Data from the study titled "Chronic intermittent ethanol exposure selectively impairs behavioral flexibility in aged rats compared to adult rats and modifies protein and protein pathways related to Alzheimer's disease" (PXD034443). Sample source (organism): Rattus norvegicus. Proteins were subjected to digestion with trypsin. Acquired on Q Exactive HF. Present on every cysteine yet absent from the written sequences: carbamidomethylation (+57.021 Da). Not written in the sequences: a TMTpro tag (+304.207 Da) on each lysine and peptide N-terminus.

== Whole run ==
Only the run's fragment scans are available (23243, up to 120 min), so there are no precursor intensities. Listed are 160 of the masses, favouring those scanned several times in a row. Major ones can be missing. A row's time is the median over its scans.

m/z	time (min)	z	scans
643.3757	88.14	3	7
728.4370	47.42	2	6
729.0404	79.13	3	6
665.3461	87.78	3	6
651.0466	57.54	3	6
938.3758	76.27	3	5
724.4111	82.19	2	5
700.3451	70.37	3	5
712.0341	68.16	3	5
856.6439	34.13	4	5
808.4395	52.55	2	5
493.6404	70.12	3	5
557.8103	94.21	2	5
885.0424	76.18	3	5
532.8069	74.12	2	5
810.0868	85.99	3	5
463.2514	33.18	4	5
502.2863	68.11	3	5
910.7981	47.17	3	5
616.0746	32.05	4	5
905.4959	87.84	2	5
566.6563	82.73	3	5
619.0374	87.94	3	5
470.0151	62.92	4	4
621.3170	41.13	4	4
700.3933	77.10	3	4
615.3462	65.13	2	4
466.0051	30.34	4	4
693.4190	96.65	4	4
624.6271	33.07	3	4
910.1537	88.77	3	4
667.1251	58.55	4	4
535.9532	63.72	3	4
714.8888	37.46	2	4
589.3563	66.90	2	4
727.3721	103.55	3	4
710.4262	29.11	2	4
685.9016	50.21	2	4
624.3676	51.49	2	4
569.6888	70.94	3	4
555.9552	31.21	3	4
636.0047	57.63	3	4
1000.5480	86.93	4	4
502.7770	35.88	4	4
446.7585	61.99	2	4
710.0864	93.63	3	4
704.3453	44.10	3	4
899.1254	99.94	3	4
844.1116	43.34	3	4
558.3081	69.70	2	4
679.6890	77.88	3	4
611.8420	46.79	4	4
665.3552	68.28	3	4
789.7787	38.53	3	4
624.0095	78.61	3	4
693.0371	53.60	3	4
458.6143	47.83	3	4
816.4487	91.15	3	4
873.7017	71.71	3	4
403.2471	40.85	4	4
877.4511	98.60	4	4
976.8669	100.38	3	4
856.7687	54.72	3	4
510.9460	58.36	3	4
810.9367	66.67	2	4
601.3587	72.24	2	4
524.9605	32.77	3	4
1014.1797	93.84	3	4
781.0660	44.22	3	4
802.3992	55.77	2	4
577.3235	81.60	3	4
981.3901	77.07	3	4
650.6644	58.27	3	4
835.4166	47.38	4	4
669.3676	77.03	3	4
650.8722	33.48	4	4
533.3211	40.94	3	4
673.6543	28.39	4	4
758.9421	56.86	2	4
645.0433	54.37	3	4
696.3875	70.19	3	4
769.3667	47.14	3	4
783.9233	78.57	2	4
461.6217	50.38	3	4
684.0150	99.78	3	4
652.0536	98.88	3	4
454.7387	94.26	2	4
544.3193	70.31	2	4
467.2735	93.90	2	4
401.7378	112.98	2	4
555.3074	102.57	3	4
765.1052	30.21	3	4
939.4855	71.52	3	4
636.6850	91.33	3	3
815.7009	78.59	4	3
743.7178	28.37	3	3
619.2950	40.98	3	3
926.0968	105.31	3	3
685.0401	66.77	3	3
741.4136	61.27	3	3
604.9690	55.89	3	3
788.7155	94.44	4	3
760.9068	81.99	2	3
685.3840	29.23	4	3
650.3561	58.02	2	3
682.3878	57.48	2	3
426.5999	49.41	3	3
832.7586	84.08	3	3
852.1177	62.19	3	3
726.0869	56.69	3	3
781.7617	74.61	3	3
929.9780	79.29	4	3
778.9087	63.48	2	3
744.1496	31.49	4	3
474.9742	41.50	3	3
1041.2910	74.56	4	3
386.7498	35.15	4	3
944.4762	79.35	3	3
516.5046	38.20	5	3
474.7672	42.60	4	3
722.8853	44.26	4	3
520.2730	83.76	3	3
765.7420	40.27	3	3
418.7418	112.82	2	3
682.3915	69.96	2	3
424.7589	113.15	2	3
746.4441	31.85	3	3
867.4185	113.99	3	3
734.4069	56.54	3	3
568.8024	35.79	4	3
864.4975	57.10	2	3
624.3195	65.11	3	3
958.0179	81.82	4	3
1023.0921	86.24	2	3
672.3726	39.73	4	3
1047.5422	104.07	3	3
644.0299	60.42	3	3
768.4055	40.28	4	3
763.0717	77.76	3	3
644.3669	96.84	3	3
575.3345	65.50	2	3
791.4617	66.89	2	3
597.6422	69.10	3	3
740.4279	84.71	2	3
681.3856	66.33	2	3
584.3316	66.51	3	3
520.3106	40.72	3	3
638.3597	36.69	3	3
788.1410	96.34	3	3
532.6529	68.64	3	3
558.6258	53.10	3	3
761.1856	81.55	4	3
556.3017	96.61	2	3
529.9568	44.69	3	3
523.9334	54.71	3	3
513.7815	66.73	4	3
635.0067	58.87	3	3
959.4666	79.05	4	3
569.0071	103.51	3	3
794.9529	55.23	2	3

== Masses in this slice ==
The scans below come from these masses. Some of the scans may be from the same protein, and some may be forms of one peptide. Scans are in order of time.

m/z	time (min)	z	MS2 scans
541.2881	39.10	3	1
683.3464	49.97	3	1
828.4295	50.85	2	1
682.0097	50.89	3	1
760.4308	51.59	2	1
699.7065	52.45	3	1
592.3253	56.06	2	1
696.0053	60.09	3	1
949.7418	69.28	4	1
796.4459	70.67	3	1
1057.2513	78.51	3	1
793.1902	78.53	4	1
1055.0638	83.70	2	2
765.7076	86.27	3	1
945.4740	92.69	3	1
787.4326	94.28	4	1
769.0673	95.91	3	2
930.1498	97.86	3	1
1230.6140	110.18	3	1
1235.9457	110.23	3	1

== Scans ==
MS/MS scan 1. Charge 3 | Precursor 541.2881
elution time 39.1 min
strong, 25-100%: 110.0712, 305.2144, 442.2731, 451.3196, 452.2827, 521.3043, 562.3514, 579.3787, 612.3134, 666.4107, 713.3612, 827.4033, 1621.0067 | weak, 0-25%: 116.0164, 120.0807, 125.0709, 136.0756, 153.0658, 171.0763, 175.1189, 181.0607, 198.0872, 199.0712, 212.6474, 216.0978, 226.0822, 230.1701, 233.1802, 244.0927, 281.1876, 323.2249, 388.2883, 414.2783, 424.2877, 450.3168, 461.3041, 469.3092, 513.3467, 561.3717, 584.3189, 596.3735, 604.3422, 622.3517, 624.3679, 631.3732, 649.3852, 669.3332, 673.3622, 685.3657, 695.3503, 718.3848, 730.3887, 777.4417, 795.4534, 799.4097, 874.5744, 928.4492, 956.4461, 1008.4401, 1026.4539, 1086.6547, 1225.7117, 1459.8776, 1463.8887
Suggested sequence: FCTNESQK
Estimated confidence: near certain
Protein: Phospholysine phosphohistidine inorganic pyrophosphate phosphatase (Lhpp, Q5I0D5)
Explained peaks: immonium F (120.08), int. TN-H2O (198.09), int. TN (216.10), int. NE-H2O (226.08), int. NE (244.09), cleaved tag (305.21), a1 (424.29), y1 (451.32), b1 (452.28), y2-H2O (561.37), y2-NH3 (562.35), y2 (579.38), a2 (584.32), b2 (612.31), y3-NH3 (649.39), y3 (666.41), a3 (685.37), b3-H2O (695.35), b3 (713.36), y4-H2O (777.44), y4 (795.45), a4 (799.41), b4 (827.40), a5 (928.45), b5 (956.45), b6-NH3 (1026.45)

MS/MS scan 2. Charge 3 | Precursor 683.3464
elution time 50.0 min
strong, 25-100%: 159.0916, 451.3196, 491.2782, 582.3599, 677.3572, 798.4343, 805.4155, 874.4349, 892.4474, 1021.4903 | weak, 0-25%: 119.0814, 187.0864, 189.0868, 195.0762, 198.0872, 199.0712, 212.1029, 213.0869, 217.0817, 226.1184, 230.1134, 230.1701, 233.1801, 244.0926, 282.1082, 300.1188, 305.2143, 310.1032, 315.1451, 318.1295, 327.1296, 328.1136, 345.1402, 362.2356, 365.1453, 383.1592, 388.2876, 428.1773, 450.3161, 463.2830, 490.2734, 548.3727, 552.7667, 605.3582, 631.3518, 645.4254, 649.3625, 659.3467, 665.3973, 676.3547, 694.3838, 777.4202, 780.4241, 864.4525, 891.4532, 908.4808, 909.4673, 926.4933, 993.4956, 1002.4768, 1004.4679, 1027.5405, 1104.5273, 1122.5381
Suggested sequence: GEWQSETQDTMK
Estimated confidence: near certain
Protein: Gamma-aminobutyric acid type B receptor subunit 1 (Gabbr1, Q9Z0U4)
Explained peaks: immonium W (159.09), int. SE-CO (189.09), int. SE-H2O (199.07), int. TQ-H2O (212.10), int. SE (217.08), int. TQ (230.11), int. QD (244.09), int. SET-H2O (300.12), cleaved tag (305.21), int. WQ (315.15), int. SET (318.13), int. QSE-H2O (327.13), int. QSE (345.14), b1 (362.24), y1 (451.32), a2 (463.28), b2 (491.28), y2 (582.36), a3 (649.36), b3-H2O (659.35), y3-H2O (665.40), b3 (677.36), a4 (777.42), y4-H2O (780.42), y4 (798.43), b4 (805.42), a5 (864.45), b5-H2O (874.43), b5 (892.45), y5-H2O (908.48), y5-NH3 (909.47), y5 (926.49), a6 (993.50), b6-NH3 (1004.47), b6 (1021.49), y6 (1027.54), b7-H2O (1104.53), b7 (1122.54)

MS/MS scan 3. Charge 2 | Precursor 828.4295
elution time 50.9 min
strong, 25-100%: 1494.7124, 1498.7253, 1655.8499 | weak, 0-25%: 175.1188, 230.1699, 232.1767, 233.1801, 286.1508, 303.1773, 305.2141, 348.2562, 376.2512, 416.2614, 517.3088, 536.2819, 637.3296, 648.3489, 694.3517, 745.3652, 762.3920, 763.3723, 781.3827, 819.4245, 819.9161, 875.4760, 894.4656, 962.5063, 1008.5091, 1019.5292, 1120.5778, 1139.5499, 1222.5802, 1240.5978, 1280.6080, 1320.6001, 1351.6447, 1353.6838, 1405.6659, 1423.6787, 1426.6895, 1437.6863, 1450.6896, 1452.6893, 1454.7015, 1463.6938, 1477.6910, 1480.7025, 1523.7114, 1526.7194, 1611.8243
Suggested sequence: ACTGSLNMTLQR
Estimated confidence: near certain
Protein: PDZ and LIM domain protein 5 (Pdlim5, Q62920)
Explained peaks: y1 (175.12), y2-NH3 (286.15), y2 (303.18), cleaved tag (305.21), a1 (348.26), b1 (376.25), y3 (416.26), y4 (517.31), b2 (536.28), b3 (637.33), y5 (648.35), b4 (694.35), y6-NH3 (745.37), y6 (762.39), b5-H2O (763.37), b5 (781.38), precursor-H2O 2+ (819.42), precursor-NH3 2+ (819.92), y7 (875.48), b6 (894.47), y8 (962.51), b7 (1008.51), y9 (1019.53), y10 (1120.58), b8 (1139.55), b9-H2O (1222.58), b9 (1240.60), y11 (1280.61), b10 (1353.68), precursor (1655.85)

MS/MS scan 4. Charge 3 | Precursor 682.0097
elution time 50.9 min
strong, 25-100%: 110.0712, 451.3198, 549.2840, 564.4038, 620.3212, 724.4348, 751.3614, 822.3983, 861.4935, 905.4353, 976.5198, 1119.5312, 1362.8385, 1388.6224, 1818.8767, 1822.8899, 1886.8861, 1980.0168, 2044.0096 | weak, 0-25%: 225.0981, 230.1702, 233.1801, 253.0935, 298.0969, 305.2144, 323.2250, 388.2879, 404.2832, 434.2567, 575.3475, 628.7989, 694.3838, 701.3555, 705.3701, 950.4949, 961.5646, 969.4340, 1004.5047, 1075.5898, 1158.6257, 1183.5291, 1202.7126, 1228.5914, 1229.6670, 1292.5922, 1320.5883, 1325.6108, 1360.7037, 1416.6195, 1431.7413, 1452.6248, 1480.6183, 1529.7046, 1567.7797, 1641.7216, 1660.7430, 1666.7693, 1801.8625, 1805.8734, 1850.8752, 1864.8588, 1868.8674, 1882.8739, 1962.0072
Suggested sequence: EDAMAM[Oxidation]VDHCLK
Estimated confidence: near certain
Protein: Matrin-3 (Matr3, P43244)
Explained peaks: immonium H (110.07), int. DH-CO (225.10), int. DH (253.09), int. HC (298.10), cleaved tag (305.21), b1 (434.26), y1 (451.32), b2 (549.28), y2 (564.40), b3 (620.32), y3 (724.43), b4 (751.36), b5 (822.40), y4 (861.49), b6-CH4SO (905.44), b6 (969.43), y5 (976.52), b7-CH4SO (1004.50), y6 (1075.59), b8-CH4SO (1119.53), y7-CH4SO (1158.63), b8 (1183.53), y8-CH4SO (1229.67), a9 (1292.59), b9 (1320.59), y9-CH4SO (1360.70), b10-CH4SO (1416.62), y10-CH4SO (1431.74), a10 (1452.62), b10 (1480.62), b11-CH4SO (1529.70), precursor (2044.01)

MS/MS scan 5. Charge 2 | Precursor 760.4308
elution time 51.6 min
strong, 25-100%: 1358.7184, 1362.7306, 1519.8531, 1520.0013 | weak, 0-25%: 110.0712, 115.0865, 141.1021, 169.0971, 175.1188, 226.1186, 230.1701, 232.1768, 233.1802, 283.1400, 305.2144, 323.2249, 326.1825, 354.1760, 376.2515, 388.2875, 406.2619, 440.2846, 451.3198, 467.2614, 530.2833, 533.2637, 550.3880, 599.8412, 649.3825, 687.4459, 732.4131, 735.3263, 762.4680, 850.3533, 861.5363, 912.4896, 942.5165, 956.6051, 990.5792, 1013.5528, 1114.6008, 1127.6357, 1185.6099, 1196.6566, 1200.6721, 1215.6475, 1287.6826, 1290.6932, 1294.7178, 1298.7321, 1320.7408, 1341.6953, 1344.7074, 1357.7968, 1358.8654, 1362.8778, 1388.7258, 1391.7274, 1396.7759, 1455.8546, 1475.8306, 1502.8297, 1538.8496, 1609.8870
Suggested sequence: TTAALVEHAFR
Estimated confidence: very likely
Protein: Protein FAM81A (Fam81a, D4A7T8)
Explained peaks: immonium H (110.07), y1 (175.12), cleaved tag (305.21), b1 (406.26), y4 (530.28), b9 2+ (599.84), b4 (649.38), b5 (762.47), b6 (861.54), y8 (942.52), b7 (990.58), y9 (1013.55), y10 (1114.60), b8 (1127.64), precursor (1519.85)

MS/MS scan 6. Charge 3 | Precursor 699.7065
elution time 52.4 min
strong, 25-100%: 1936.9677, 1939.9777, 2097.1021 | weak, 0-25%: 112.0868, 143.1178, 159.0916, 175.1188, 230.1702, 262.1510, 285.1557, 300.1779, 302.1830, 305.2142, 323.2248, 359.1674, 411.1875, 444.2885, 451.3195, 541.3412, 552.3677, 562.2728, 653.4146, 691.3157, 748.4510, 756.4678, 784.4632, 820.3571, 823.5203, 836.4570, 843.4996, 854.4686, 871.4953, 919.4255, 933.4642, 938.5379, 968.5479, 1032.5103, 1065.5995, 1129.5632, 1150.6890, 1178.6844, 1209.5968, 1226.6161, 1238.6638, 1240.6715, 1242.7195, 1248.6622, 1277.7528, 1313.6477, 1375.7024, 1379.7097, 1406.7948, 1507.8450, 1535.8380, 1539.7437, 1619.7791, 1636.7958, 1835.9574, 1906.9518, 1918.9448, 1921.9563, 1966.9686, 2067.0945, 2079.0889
Suggested sequence: RPPESPPIVEEWNSR
Estimated confidence: near certain
Protein: RNA guanine-7 methyltransferase activating subunit (Ramac, D4AD33)
Explained peaks: immonium R-NH3 (112.09), immonium W (159.09), y1 (175.12), y2 (262.15), cleaved tag (305.21), y3-NH3 (359.17), int. PPES (411.19), b2-NH3 (541.34), y4 (562.27), y5 (691.32), a4 (756.47), b4 (784.46), y6 (820.36), a5 (843.50), b5-NH3 (854.47), b5 (871.50), y7 (919.43), b6 (968.55), y8 (1032.51), b7 (1065.60), y9 (1129.56), a8 (1150.69), b8 (1178.68), y10-NH3 (1209.60), y10 (1226.62), b9 (1277.75), y11 (1313.65), b10 (1406.79), a11 (1507.85), b11 (1535.84), y13 (1539.74), y14-NH3 (1619.78), y14 (1636.80), b13 (1835.96), precursor (2097.10)

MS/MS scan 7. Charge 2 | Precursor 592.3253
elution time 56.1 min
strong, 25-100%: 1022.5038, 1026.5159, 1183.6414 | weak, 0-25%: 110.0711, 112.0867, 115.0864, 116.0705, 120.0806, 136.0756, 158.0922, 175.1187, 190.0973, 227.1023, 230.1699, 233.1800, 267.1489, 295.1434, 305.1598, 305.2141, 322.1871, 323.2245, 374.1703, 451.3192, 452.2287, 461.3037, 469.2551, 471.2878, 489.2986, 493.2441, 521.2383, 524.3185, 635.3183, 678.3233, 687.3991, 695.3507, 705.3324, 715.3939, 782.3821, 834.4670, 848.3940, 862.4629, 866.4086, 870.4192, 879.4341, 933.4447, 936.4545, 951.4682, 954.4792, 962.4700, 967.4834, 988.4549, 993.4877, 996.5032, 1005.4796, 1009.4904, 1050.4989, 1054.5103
Suggested sequence: PSPEFFR
Estimated confidence: near certain
Protein: Phospholysine phosphohistidine inorganic pyrophosphate phosphatase (Lhpp, Q5I0D5)
Explained peaks: immonium R-NH3 (112.09), immonium F (120.08), y1-NH3 (158.09), y1 (175.12), y2-NH3 (305.16), cleaved tag (305.21), y2 (322.19), int. PEF (374.17), y3-NH3 (452.23), a2 (461.30), y3 (469.26), b2-H2O (471.29), b2 (489.30), int. PEFF (521.24), y5-NH3 (678.32), a4 (687.40), y5 (695.35), b4 (715.39), y6 (782.38), a5 (834.47), b5 (862.46), precursor (1183.64)

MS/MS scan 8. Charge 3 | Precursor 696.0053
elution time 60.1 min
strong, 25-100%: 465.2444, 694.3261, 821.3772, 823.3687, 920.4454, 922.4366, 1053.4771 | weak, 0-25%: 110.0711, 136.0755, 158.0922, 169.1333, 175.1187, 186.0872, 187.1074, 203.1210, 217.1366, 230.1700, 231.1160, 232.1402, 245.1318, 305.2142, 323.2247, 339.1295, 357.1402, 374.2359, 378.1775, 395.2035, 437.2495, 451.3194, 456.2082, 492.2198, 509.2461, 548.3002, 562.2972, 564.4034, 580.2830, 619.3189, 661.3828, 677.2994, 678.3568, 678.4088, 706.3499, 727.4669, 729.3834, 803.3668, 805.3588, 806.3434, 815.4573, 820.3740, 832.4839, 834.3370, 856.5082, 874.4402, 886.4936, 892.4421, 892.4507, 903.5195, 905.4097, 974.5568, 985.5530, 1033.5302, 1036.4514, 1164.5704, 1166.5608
Suggested sequence: CPGSDVIMVENANYGR
Estimated confidence: near certain
Protein: Adhesion G protein-coupled receptor L1 (Adgrl1, O88917)
Explained peaks: immonium Y (136.08), y1-NH3 (158.09), y1 (175.12), int. NA (186.09), int. MV-CO (203.12), int. IM-CO (217.14), int. MV (231.12), y2 (232.14), int. IM (245.13), cleaved tag (305.21), int. PGSD (357.14), y3-NH3 (378.18), y3 (395.20), a1 (437.25), int. PGSDV (456.21), b1 (465.24), y4-NH3 (492.22), y4 (509.25), b2 (562.30), y5 (580.28), b3 (619.32), y6-NH3 (677.30), a4 (678.36), y6 (694.33), b4 (706.35), b5-H2O (803.37), y7-H2O (805.36), y7-NH3 (806.34), b5 (821.38), y7 (823.37), a6 (892.45), y8-NH3 (905.41), b6 (920.45), y8 (922.44), b7 (1033.53), y9-NH3 (1036.45), y9 (1053.48), b8 (1164.57), y10 (1166.56)

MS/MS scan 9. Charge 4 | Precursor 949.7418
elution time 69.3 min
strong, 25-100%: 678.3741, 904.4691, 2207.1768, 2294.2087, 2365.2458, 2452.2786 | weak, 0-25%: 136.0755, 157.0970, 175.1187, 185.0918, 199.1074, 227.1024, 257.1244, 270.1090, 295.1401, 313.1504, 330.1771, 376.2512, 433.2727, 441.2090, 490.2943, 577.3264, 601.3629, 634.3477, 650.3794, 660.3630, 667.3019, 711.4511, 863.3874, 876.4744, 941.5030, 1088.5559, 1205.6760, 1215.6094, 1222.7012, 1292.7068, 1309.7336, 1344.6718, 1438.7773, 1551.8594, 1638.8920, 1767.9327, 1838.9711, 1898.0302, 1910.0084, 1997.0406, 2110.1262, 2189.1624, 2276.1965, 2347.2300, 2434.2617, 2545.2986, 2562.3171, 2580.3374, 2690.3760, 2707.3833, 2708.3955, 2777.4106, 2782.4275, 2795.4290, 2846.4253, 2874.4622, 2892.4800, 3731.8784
Suggested sequence: ANSTPEPSQQSASPLSAAESLESPGSNRPVVAGLR
Estimated confidence: near certain
Protein: PDZ and LIM domain protein 5 (Pdlim5, Q62920)
Explained peaks: int. PS-CO (157.10), y1 (175.12), int. PS (185.09), int. TP (199.11), int. PE (227.10), int. QQ (257.12), int. PSQ-H2O (295.14), int. PSQ (313.15), b1 (376.25), int. PSQQ (441.21), b2 (490.29), b3 (577.33), a4 (650.38), b4-H2O (660.36), int. PEPSQQ (667.30), b4 (678.37), y7 (711.45), a6 (876.47), b6 (904.47), b8 (1088.56), y12-NH3 (1205.68), y12 (1222.70), y13-NH3 (1292.71), y13 (1309.73), b10 (1344.67), y14 (1438.78), y15 (1551.86), y16 (1638.89), y17 (1767.93), y18 (1838.97), y19 (1910.01), y20 (1997.04), y21 (2110.13), y22-H2O (2189.16), y22 (2207.18), y23-H2O (2276.20), y23 (2294.21), y24-H2O (2347.23), y24 (2365.25), y25-H2O (2434.26), y25 (2452.28), y26-H2O (2562.32), y26 (2580.34), y27-H2O (2690.38), y27 (2708.40), y28-H2O (2777.41), y28 (2795.43), y29-H2O (2874.46), y29 (2892.48)

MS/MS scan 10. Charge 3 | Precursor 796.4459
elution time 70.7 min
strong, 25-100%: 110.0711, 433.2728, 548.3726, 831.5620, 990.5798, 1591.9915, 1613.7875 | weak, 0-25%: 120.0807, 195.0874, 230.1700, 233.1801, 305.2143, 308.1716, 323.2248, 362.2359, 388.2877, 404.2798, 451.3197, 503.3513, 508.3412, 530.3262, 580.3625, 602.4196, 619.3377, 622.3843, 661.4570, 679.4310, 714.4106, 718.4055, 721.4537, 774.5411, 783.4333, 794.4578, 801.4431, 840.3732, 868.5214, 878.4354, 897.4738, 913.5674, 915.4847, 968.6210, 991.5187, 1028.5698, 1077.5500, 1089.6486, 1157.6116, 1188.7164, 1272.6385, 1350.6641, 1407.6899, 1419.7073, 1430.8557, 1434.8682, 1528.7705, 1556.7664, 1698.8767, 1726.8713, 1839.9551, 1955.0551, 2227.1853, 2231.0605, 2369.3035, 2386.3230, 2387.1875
Suggested sequence: GAPPSSNIEDFHGLLPK
Estimated confidence: near certain
Protein: Matrin-3 (Matr3, P43244)
Explained peaks: immonium H (110.07), immonium F (120.08), int. HG (195.09), cleaved tag (305.21), int. HGL (308.17), b1 (362.24), b2 (433.27), y1 (451.32), b3 (530.33), y2 (548.37), y3 (661.46), b5 (714.41), y4 (774.54), b6-H2O (783.43), b6 (801.44), y5 (831.56), b7-H2O (897.47), b7 (915.48), y6 (968.62), b8 (1028.57), b9 (1157.61), b10 (1272.64), b11 (1419.71), a12 (1528.77), b12 (1556.77), b13 (1613.79), a14 (1698.88), b14 (1726.87), b15 (1839.96), y15 (1955.06)

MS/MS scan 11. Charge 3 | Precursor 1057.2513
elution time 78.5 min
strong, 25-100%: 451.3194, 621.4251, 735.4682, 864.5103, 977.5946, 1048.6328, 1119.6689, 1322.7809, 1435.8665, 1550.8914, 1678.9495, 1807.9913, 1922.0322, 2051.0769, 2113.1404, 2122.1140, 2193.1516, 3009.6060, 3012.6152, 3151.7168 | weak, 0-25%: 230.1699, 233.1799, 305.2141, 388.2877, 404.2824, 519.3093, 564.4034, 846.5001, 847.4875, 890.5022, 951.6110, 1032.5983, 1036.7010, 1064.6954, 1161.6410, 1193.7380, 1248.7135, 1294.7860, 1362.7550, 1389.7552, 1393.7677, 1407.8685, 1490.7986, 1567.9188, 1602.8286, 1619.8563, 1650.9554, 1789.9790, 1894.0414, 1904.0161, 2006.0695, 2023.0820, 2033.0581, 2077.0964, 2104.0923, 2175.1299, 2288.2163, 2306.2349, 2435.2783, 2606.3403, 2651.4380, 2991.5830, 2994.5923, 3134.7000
Suggested sequence: VDKIEELDQENEAALENGIK
Estimated confidence: near certain
Protein: Matrin-3 (Matr3, P43244)
Explained peaks: cleaved tag (305.21), b1 (404.28), y1 (451.32), b2 (519.31), y2 (564.40), y3 (621.43), y4 (735.47), y5-H2O (846.50), y5-NH3 (847.49), y5 (864.51), b3 (951.61), y6 (977.59), a4 (1036.70), y7 (1048.63), b4 (1064.70), y8 (1119.67), b5 (1193.74), y9 (1248.71), a6 (1294.79), b6 (1322.78), y10 (1362.76), a7 (1407.87), b7 (1435.87), b8 (1550.89), y12-NH3 (1602.83), y12 (1619.86), a9 (1650.96), b9 (1678.95), b10-H2O (1789.98), b10 (1807.99), a11 (1894.04), b11-H2O (1904.02), b11 (1922.03), a12 (2023.08), b12-H2O (2033.06), b12 (2051.08), b13-H2O (2104.09), b13 (2122.11), b14-H2O (2175.13), b14 (2193.15), b15-H2O (2288.22), b15 (2306.23), b16 (2435.28), b18 (2606.34), y18 (2651.44)

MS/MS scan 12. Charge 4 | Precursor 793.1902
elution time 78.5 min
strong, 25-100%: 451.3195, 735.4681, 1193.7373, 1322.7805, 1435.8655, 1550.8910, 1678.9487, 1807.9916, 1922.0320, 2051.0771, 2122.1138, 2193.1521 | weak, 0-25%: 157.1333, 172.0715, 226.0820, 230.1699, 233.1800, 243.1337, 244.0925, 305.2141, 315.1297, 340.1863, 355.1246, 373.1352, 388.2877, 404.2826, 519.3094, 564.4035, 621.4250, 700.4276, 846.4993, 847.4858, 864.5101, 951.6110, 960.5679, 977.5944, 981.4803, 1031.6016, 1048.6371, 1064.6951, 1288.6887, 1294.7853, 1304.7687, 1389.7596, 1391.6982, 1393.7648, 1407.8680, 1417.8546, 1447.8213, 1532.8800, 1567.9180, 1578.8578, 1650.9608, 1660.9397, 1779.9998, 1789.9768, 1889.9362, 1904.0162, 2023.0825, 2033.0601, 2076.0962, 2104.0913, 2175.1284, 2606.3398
The same neutral mass as scan 11, at another charge and at about the same time. Recurring here: that scan's b18, y1, y2, y3, y4, y5, y6 and y7.
Suggested sequence: VDKIEELDQENEAALENGIK
Estimated confidence: near certain
Protein: Matrin-3 (Matr3, P43244)
Explained peaks: int. NG (172.07), int. IE (243.13), int. DQ (244.09), cleaved tag (305.21), int. NEA (315.13), int. DQE-H2O (355.12), int. DQE (373.14), b1 (404.28), y1 (451.32), b2 (519.31), y2 (564.40), y3 (621.43), y4 (735.47), y5-H2O (846.50), y5-NH3 (847.49), y5 (864.51), b3 (951.61), y6-NH3 (960.57), y6 (977.59), y7-NH3 (1031.60), y7 (1048.64), b4 (1064.70), b5 (1193.74), a6 (1294.79), b6-H2O (1304.77), b6 (1322.78), a7 (1407.87), b7-H2O (1417.85), b7 (1435.87), b8-H2O (1532.88), b8 (1550.89), a9 (1650.96), b9-H2O (1660.94), b9 (1678.95), a10 (1780.00), b10-H2O (1789.98), b10 (1807.99), b11-H2O (1904.02), b11 (1922.03), a12 (2023.08), b12-H2O (2033.06), b12 (2051.08), b13-H2O (2104.09), b13 (2122.11), b14-H2O (2175.13), b14 (2193.15), b18 (2606.34)

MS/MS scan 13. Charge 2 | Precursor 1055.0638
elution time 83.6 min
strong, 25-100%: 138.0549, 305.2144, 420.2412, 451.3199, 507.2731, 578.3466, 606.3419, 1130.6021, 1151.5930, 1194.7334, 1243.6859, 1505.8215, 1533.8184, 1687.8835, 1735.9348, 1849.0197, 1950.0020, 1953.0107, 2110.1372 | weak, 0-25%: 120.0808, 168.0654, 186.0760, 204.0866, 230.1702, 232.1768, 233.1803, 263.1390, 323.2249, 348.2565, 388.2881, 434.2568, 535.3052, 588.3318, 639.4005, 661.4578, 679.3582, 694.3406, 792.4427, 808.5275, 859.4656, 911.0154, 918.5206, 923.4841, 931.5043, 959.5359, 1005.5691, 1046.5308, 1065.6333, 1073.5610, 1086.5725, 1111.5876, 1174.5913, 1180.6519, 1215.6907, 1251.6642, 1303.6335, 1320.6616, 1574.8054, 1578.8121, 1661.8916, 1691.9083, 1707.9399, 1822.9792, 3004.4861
Suggested sequence: ETSGLMLDVGGYMK
Estimated confidence: very likely
Protein: Phospholysine phosphohistidine inorganic pyrophosphate phosphatase (Lhpp, Q5I0D5)
Explained peaks: cleaved tag (305.21), b1 (434.26), y1 (451.32), b2 (535.31), b4 (679.36), b5 (792.44), y5 (859.47), b6 (923.48), y7 (1073.56), b8 (1151.59)

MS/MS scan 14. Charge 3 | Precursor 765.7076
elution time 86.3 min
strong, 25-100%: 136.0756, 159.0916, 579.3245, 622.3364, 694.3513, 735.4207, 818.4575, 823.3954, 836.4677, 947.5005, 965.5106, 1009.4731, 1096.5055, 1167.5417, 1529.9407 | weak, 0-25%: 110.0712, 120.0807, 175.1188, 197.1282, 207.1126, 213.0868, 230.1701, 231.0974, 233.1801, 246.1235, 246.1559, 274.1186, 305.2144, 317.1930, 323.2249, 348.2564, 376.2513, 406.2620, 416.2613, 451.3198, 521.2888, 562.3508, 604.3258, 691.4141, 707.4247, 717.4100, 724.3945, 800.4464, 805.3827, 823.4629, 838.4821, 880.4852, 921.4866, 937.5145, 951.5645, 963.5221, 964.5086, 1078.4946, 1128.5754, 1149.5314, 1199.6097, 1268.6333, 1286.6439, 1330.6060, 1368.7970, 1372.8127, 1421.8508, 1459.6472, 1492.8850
Suggested sequence: TDTLTEYASWEDYVAAR
Estimated confidence: near certain
Protein: Adhesion G protein-coupled receptor L1 (Adgrl1, O88917)
Explained peaks: immonium Y (136.08), immonium W (159.09), y1 (175.12), int. TE-H2O (213.09), int. TE (231.10), int. SW-CO (246.12), y2 (246.16), int. SW (274.12), cleaved tag (305.21), y3 (317.19), b1 (406.26), y4 (416.26), b2 (521.29), y5 (579.32), b3-H2O (604.33), b3 (622.34), y6 (694.35), a4 (707.42), b4-H2O (717.41), b4 (735.42), y7-H2O (805.38), b5-H2O (818.46), y7 (823.40), b5 (836.47), a6 (937.51), b6-H2O (947.50), b6 (965.51), y8 (1009.47), y9-H2O (1078.49), y9 (1096.51), b7 (1128.58), y10-H2O (1149.53), y10 (1167.54), b8 (1199.61), b9-H2O (1268.63), b9 (1286.64), y11 (1330.61), y12 (1459.65)

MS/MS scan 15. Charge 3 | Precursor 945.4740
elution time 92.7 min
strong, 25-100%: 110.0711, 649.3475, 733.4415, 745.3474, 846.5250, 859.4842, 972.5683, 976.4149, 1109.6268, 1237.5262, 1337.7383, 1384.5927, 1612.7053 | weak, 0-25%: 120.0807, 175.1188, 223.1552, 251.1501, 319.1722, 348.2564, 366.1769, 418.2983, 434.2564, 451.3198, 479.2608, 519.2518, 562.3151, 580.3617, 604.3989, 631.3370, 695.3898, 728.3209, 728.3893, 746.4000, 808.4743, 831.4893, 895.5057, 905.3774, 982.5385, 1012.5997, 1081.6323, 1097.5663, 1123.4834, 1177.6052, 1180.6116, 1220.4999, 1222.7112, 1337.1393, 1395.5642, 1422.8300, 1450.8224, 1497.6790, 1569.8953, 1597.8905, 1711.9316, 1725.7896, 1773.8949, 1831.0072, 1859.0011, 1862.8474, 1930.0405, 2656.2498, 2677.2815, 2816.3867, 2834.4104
Suggested sequence: EQSPLLHLDLFNFACPEAEGSR
Estimated confidence: near certain
Protein: Coiled-coil domain containing 177 (Ccdc177, D4A8V2)
Explained peaks: immonium H (110.07), immonium F (120.08), y1 (175.12), int. LH-CO (223.16), int. LH (251.15), y3 (319.17), int. HLD (366.18), b1 (434.26), int. LHLD (479.26), y5 (519.25), b2 (562.32), b3-H2O (631.34), b3 (649.35), y7-NH3 (728.32), b4-H2O (728.39), y7 (745.35), b4 (746.40), a5 (831.49), b5 (859.48), y8 (905.38), b6 (972.57), y9 (976.41), a7 (1081.63), b7 (1109.63), y10 (1123.48), y11-NH3 (1220.50), b8 (1222.71), y11 (1237.53), b9 (1337.74), y12 (1384.59), a10 (1422.83), b10 (1450.82), y13 (1497.68), a11 (1569.90), b11 (1597.89), y14 (1612.71), b12 (1711.93), y15 (1725.79), a13 (1831.01), b13 (1859.00), y16 (1862.85), b14 (1930.04), precursor (2834.41)

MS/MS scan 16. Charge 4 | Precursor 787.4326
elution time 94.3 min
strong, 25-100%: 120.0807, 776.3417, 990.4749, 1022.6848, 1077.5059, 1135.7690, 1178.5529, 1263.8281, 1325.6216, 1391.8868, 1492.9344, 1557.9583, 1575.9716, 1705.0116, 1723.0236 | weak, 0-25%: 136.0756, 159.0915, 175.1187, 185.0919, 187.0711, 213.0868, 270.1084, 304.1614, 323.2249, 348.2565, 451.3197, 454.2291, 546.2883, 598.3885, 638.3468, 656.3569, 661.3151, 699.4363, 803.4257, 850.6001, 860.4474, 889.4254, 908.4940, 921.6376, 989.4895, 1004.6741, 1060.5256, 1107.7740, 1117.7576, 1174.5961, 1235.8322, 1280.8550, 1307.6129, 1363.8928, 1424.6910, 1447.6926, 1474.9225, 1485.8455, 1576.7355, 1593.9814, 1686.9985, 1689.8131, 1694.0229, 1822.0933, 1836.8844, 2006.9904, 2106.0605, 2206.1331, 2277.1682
Suggested sequence: KIATIQQTTEVFTSTLDDLEER
Estimated confidence: near certain
Protein: Gamma-aminobutyric acid type B receptor subunit 1 (Gabbr1, Q9Z0U4)
Explained peaks: immonium F (120.08), y1 (175.12), y2 (304.16), y4 (546.29), y5 (661.32), y6 (776.34), b2 (850.60), y7 (889.43), b3 (921.64), y8 (990.47), b4-H2O (1004.67), b4 (1022.68), y9 (1077.51), a5 (1107.77), b5-H2O (1117.76), b5 (1135.77), y10 (1178.55), a6 (1235.83), b6 (1263.83), y11-H2O (1307.61), y11 (1325.62), a7 (1363.89), b7 (1391.89), y12 (1424.69), b8-H2O (1474.92), b8 (1492.93), b9-H2O (1575.97), b9 (1593.98), b10-H2O (1705.01), b10 (1723.02), b11 (1822.09)

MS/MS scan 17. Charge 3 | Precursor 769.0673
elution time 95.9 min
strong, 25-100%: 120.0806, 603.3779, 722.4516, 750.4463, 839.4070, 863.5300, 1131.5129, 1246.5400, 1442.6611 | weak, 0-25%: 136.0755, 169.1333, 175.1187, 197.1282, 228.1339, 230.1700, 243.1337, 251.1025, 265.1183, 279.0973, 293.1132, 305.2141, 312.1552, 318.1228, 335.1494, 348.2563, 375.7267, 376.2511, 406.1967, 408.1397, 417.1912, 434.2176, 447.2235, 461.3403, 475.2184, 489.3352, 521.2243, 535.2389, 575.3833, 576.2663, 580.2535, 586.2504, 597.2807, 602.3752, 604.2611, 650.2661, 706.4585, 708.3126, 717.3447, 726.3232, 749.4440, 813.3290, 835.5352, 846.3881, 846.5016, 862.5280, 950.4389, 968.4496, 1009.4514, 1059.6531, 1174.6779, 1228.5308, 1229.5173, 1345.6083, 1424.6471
Suggested sequence: AINFLPVDYEIEYVCR
Estimated confidence: near certain
Protein: Gamma-aminobutyric acid type B receptor subunit 1 (Gabbr1, Q9Z0U4)
Explained peaks: immonium F (120.08), immonium Y (136.08), int. PV-CO (169.13), y1 (175.12), int. PV (197.13), int. IN (228.13), int. EI (243.13), int. DY-CO (251.10), int. YE-CO (265.12), int. DY (279.10), int. YE (293.11), cleaved tag (305.21), int. PVD (312.16), y2-NH3 (318.12), y2 (335.15), a1 (348.26), b1 (376.25), int. YEI (406.20), int. DYE (408.14), y3-NH3 (417.19), y3 (434.22), a2 (461.34), int. PVDY (475.22), b2 (489.34), int. DYEI (521.22), int. YEIE (535.24), a3 (575.38), y4-NH3 (580.25), y4 (597.28), b3 (603.38), int. PVDYE (604.26), y5-H2O (708.31), int. PVDYEI (717.34), a4 (722.45), y5 (726.32), b4 (750.45), a5 (835.54), y6 (839.41), b5-NH3 (846.50), b5 (863.53), y7-H2O (950.44), y7 (968.45), b7 (1059.65), y8 (1131.51), b8 (1174.68), y9-H2O (1228.53), y9-NH3 (1229.52), y9 (1246.54), y10 (1345.61), y11-H2O (1424.65), y11 (1442.66)

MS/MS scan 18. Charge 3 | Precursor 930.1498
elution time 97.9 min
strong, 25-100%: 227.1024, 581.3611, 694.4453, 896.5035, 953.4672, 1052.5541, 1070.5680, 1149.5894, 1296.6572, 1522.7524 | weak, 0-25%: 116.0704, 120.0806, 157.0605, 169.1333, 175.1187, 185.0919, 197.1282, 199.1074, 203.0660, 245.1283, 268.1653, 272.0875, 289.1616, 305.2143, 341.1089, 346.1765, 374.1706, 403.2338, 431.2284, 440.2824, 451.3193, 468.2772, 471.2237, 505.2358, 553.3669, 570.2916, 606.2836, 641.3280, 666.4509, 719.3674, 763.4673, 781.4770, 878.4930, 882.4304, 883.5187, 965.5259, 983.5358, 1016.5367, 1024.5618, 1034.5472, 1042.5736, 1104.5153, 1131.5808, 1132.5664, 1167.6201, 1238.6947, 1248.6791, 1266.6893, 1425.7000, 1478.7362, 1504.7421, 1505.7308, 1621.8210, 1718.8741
Suggested sequence: YILSDSSPVPEFPVAYLTSENR
Estimated confidence: near certain
Protein: Carnitine O-palmitoyltransferase 2, mitochondrial (Cpt2, P18886)
Explained peaks: immonium F (120.08), int. PV-CO (169.13), y1 (175.12), int. SP (185.09), int. PV (197.13), int. PE-CO (199.11), int. SD (203.07), int. PE (227.10), int. FP (245.13), int. PVA (268.17), y2 (289.16), cleaved tag (305.21), int. PEF (374.17), int. PVAY (431.23), a1 (440.28), b1 (468.28), int. PEFP (471.22), y4 (505.24), a2 (553.37), int. PVPEF (570.29), b2 (581.36), y5 (606.28), int. PEFPVA (641.33), a3 (666.45), b3 (694.45), y6 (719.37), b4-H2O (763.47), b4 (781.48), b5-H2O (878.49), y7 (882.43), b5 (896.50), y8 (953.47), b6-H2O (965.53), b6 (983.54), a7 (1042.57), b7 (1070.57), y10-H2O (1131.58), y10-NH3 (1132.57), y10 (1149.59), b8 (1167.62), a9 (1238.69), b9-H2O (1248.68), b9 (1266.69), y11 (1296.66), y12 (1425.70), y13-H2O (1504.74), y13-NH3 (1505.73), y13 (1522.75), y14 (1621.82), y15 (1718.87)

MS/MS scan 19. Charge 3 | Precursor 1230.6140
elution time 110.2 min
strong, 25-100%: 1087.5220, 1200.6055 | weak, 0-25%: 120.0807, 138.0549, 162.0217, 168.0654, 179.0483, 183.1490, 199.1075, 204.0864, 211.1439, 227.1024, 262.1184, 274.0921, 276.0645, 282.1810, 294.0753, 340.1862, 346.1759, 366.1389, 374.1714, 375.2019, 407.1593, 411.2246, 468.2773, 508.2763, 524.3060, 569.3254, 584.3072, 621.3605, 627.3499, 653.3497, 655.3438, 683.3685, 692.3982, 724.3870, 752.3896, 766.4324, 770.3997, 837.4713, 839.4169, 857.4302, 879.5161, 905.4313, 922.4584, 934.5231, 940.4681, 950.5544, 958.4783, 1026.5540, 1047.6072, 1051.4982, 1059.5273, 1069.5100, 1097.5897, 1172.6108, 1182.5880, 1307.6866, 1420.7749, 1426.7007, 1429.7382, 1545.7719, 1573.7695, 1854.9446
Suggested sequence: YTNSSTEIPEFPIAPEIALELLM[Oxidation]AANFLDC
Estimated confidence: likely
Alternative assignments: YTNSSTEIPEFPTAPEIALELLMAVNFLDC [long shot]
Another sequence also explains some of the peaks.
Protein: Elongin-C (Eloc, P83941), if the peptide is right
Explained peaks (best match): immonium F (120.08), y1 (179.05), int. IP-CO (183.15), int. PE-CO (199.11), int. IP (211.14), int. PE (227.10), int. NF (262.12), y2-H2O (276.06), int. PIA (282.18), y2 (294.08), int. EIP (340.19), int. PEF (374.17), int. NFL (375.20), y3 (407.16), int. IAPE (411.22), b1 (468.28), int. PIAPE (508.28), int. PEIAL (524.31), b2 (569.33), int. PEFPI (584.31), int. PIAPEI (621.36), int. PEIALE (653.35), int. PEFPIA (655.34), b3 (683.37), b4-H2O (752.39), b4 (770.40), b5-H2O (839.42), b5 (857.43), b6-H2O (940.47), b6 (958.48), a7 (1059.53), b7-H2O (1069.51), b7 (1087.52), a8 (1172.61), b8-H2O (1182.59), b8 (1200.61), b10 (1426.70), a11 (1545.77), b11 (1573.77), b14 (1854.94)

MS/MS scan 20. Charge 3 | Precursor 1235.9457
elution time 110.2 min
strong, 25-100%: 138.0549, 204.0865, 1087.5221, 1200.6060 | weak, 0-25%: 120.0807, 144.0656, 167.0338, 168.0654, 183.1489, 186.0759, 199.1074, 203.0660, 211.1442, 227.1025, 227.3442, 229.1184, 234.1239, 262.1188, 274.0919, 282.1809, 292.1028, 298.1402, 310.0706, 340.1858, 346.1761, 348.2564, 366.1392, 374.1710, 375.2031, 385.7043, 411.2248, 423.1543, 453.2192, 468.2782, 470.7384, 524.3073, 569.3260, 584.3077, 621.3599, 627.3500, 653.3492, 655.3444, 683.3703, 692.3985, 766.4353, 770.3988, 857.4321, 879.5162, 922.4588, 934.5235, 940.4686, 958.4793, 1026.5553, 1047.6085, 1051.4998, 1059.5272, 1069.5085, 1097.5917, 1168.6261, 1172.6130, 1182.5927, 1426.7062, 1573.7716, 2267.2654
Suggested sequence: YTNSSTEIPEFPTAPEIALELLM[Oxidation]AVNFLDC
Estimated confidence: very likely
Protein: a variant or close relative of Elongin-C (Eloc, P83941)
Explained peaks: immonium F (120.08), int. IP-CO (183.15), int. PT (199.11), int. IP (211.14), int. PE (227.10), int. LD (229.12), int. NF-CO (234.12), int. NF (262.12), int. APE (298.14), int. EIP (340.19), int. FPT (346.18), int. PEF (374.17), int. NFL (375.20), int. APEI (411.22), b1 (468.28), int. PEIAL (524.31), b2 (569.33), int. PEIALE (653.35), b3 (683.37), b4 (770.40), b5 (857.43), b6-H2O (940.47), b6 (958.48), a7 (1059.53), b7-H2O (1069.51), b7 (1087.52), a8 (1172.61), b8-H2O (1182.59), b8 (1200.61), b10 (1426.71), b11 (1573.77)

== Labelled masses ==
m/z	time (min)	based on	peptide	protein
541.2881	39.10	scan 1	FCTNESQK	Lhpp
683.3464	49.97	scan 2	GEWQSETQDTMK	Gabbr1
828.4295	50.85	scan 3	ACTGSLNMTLQR	Pdlim5
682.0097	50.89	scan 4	EDAMAM[Oxidation]VDHCLK	Matr3
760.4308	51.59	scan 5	TTAALVEHAFR	Fam81a
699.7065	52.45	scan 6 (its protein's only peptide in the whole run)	RPPESPPIVEEWNSR	Ramac (rests on one peptide)
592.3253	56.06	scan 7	PSPEFFR	Lhpp
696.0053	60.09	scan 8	CPGSDVIMVENANYGR	Adgrl1
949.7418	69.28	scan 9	ANSTPEPSQQSASPLSAAESLESPGSNRPVVAGLR	Pdlim5
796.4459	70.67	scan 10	GAPPSSNIEDFHGLLPK	Matr3
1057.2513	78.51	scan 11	VDKIEELDQENEAALENGIK	Matr3
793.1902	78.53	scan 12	VDKIEELDQENEAALENGIK	Matr3
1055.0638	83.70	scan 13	ETSGLMLDVGGYMK	Lhpp
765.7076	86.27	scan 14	TDTLTEYASWEDYVAAR	Adgrl1
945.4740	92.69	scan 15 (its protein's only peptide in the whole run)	EQSPLLHLDLFNFACPEAEGSR	Ccdc177 (rests on one peptide)
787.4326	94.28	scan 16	KIATIQQTTEVFTSTLDDLEER	Gabbr1
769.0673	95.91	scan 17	AINFLPVDYEIEYVCR	Gabbr1
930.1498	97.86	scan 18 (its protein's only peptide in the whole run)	YILSDSSPVPEFPVAYLTSENR	Cpt2 (rests on one peptide)
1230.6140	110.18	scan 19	YTNSSTEIPEFPIAPEIALELLM[Oxidation]AANFLDC (uncertain)	Eloc, if the peptide is right
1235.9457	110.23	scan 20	YTNSSTEIPEFPTAPEIALELLM[Oxidation]AVNFLDC	a variant or close relative of Eloc

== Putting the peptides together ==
- Scans 1, 7 and 13: 3 peptides of Phospholysine phosphohistidine inorganic pyrophosphate phosphatase (Lhpp, Q5I0D5). These scans cover residues 52-59, 161-174 and 190-196 of its 270 residues.
- Scans 2, 16 and 17: 3 peptides of Gamma-aminobutyric acid type B receptor subunit 1 (Gabbr1, Q9Z0U4). These scans cover residues 52-67, 307-328 and 863-874 of its 960 residues.
- Scans 3 and 9: 2 peptides of PDZ and LIM domain protein 5 (Pdlim5, Q62920). These scans cover residues 72-83 and 306-340 of its 591 residues.
- Scans 4, 10, 11 and 12: 3 peptides of Matrin-3 (Matr3, P43244). These scans cover residues 271-287, 543-554 and 715-734 of its 845 residues.
- Scans 8 and 14: 2 peptides of Adhesion G protein-coupled receptor L1 (Adgrl1, O88917). These scans cover residues 50-65 and 184-200 of its 1515 residues.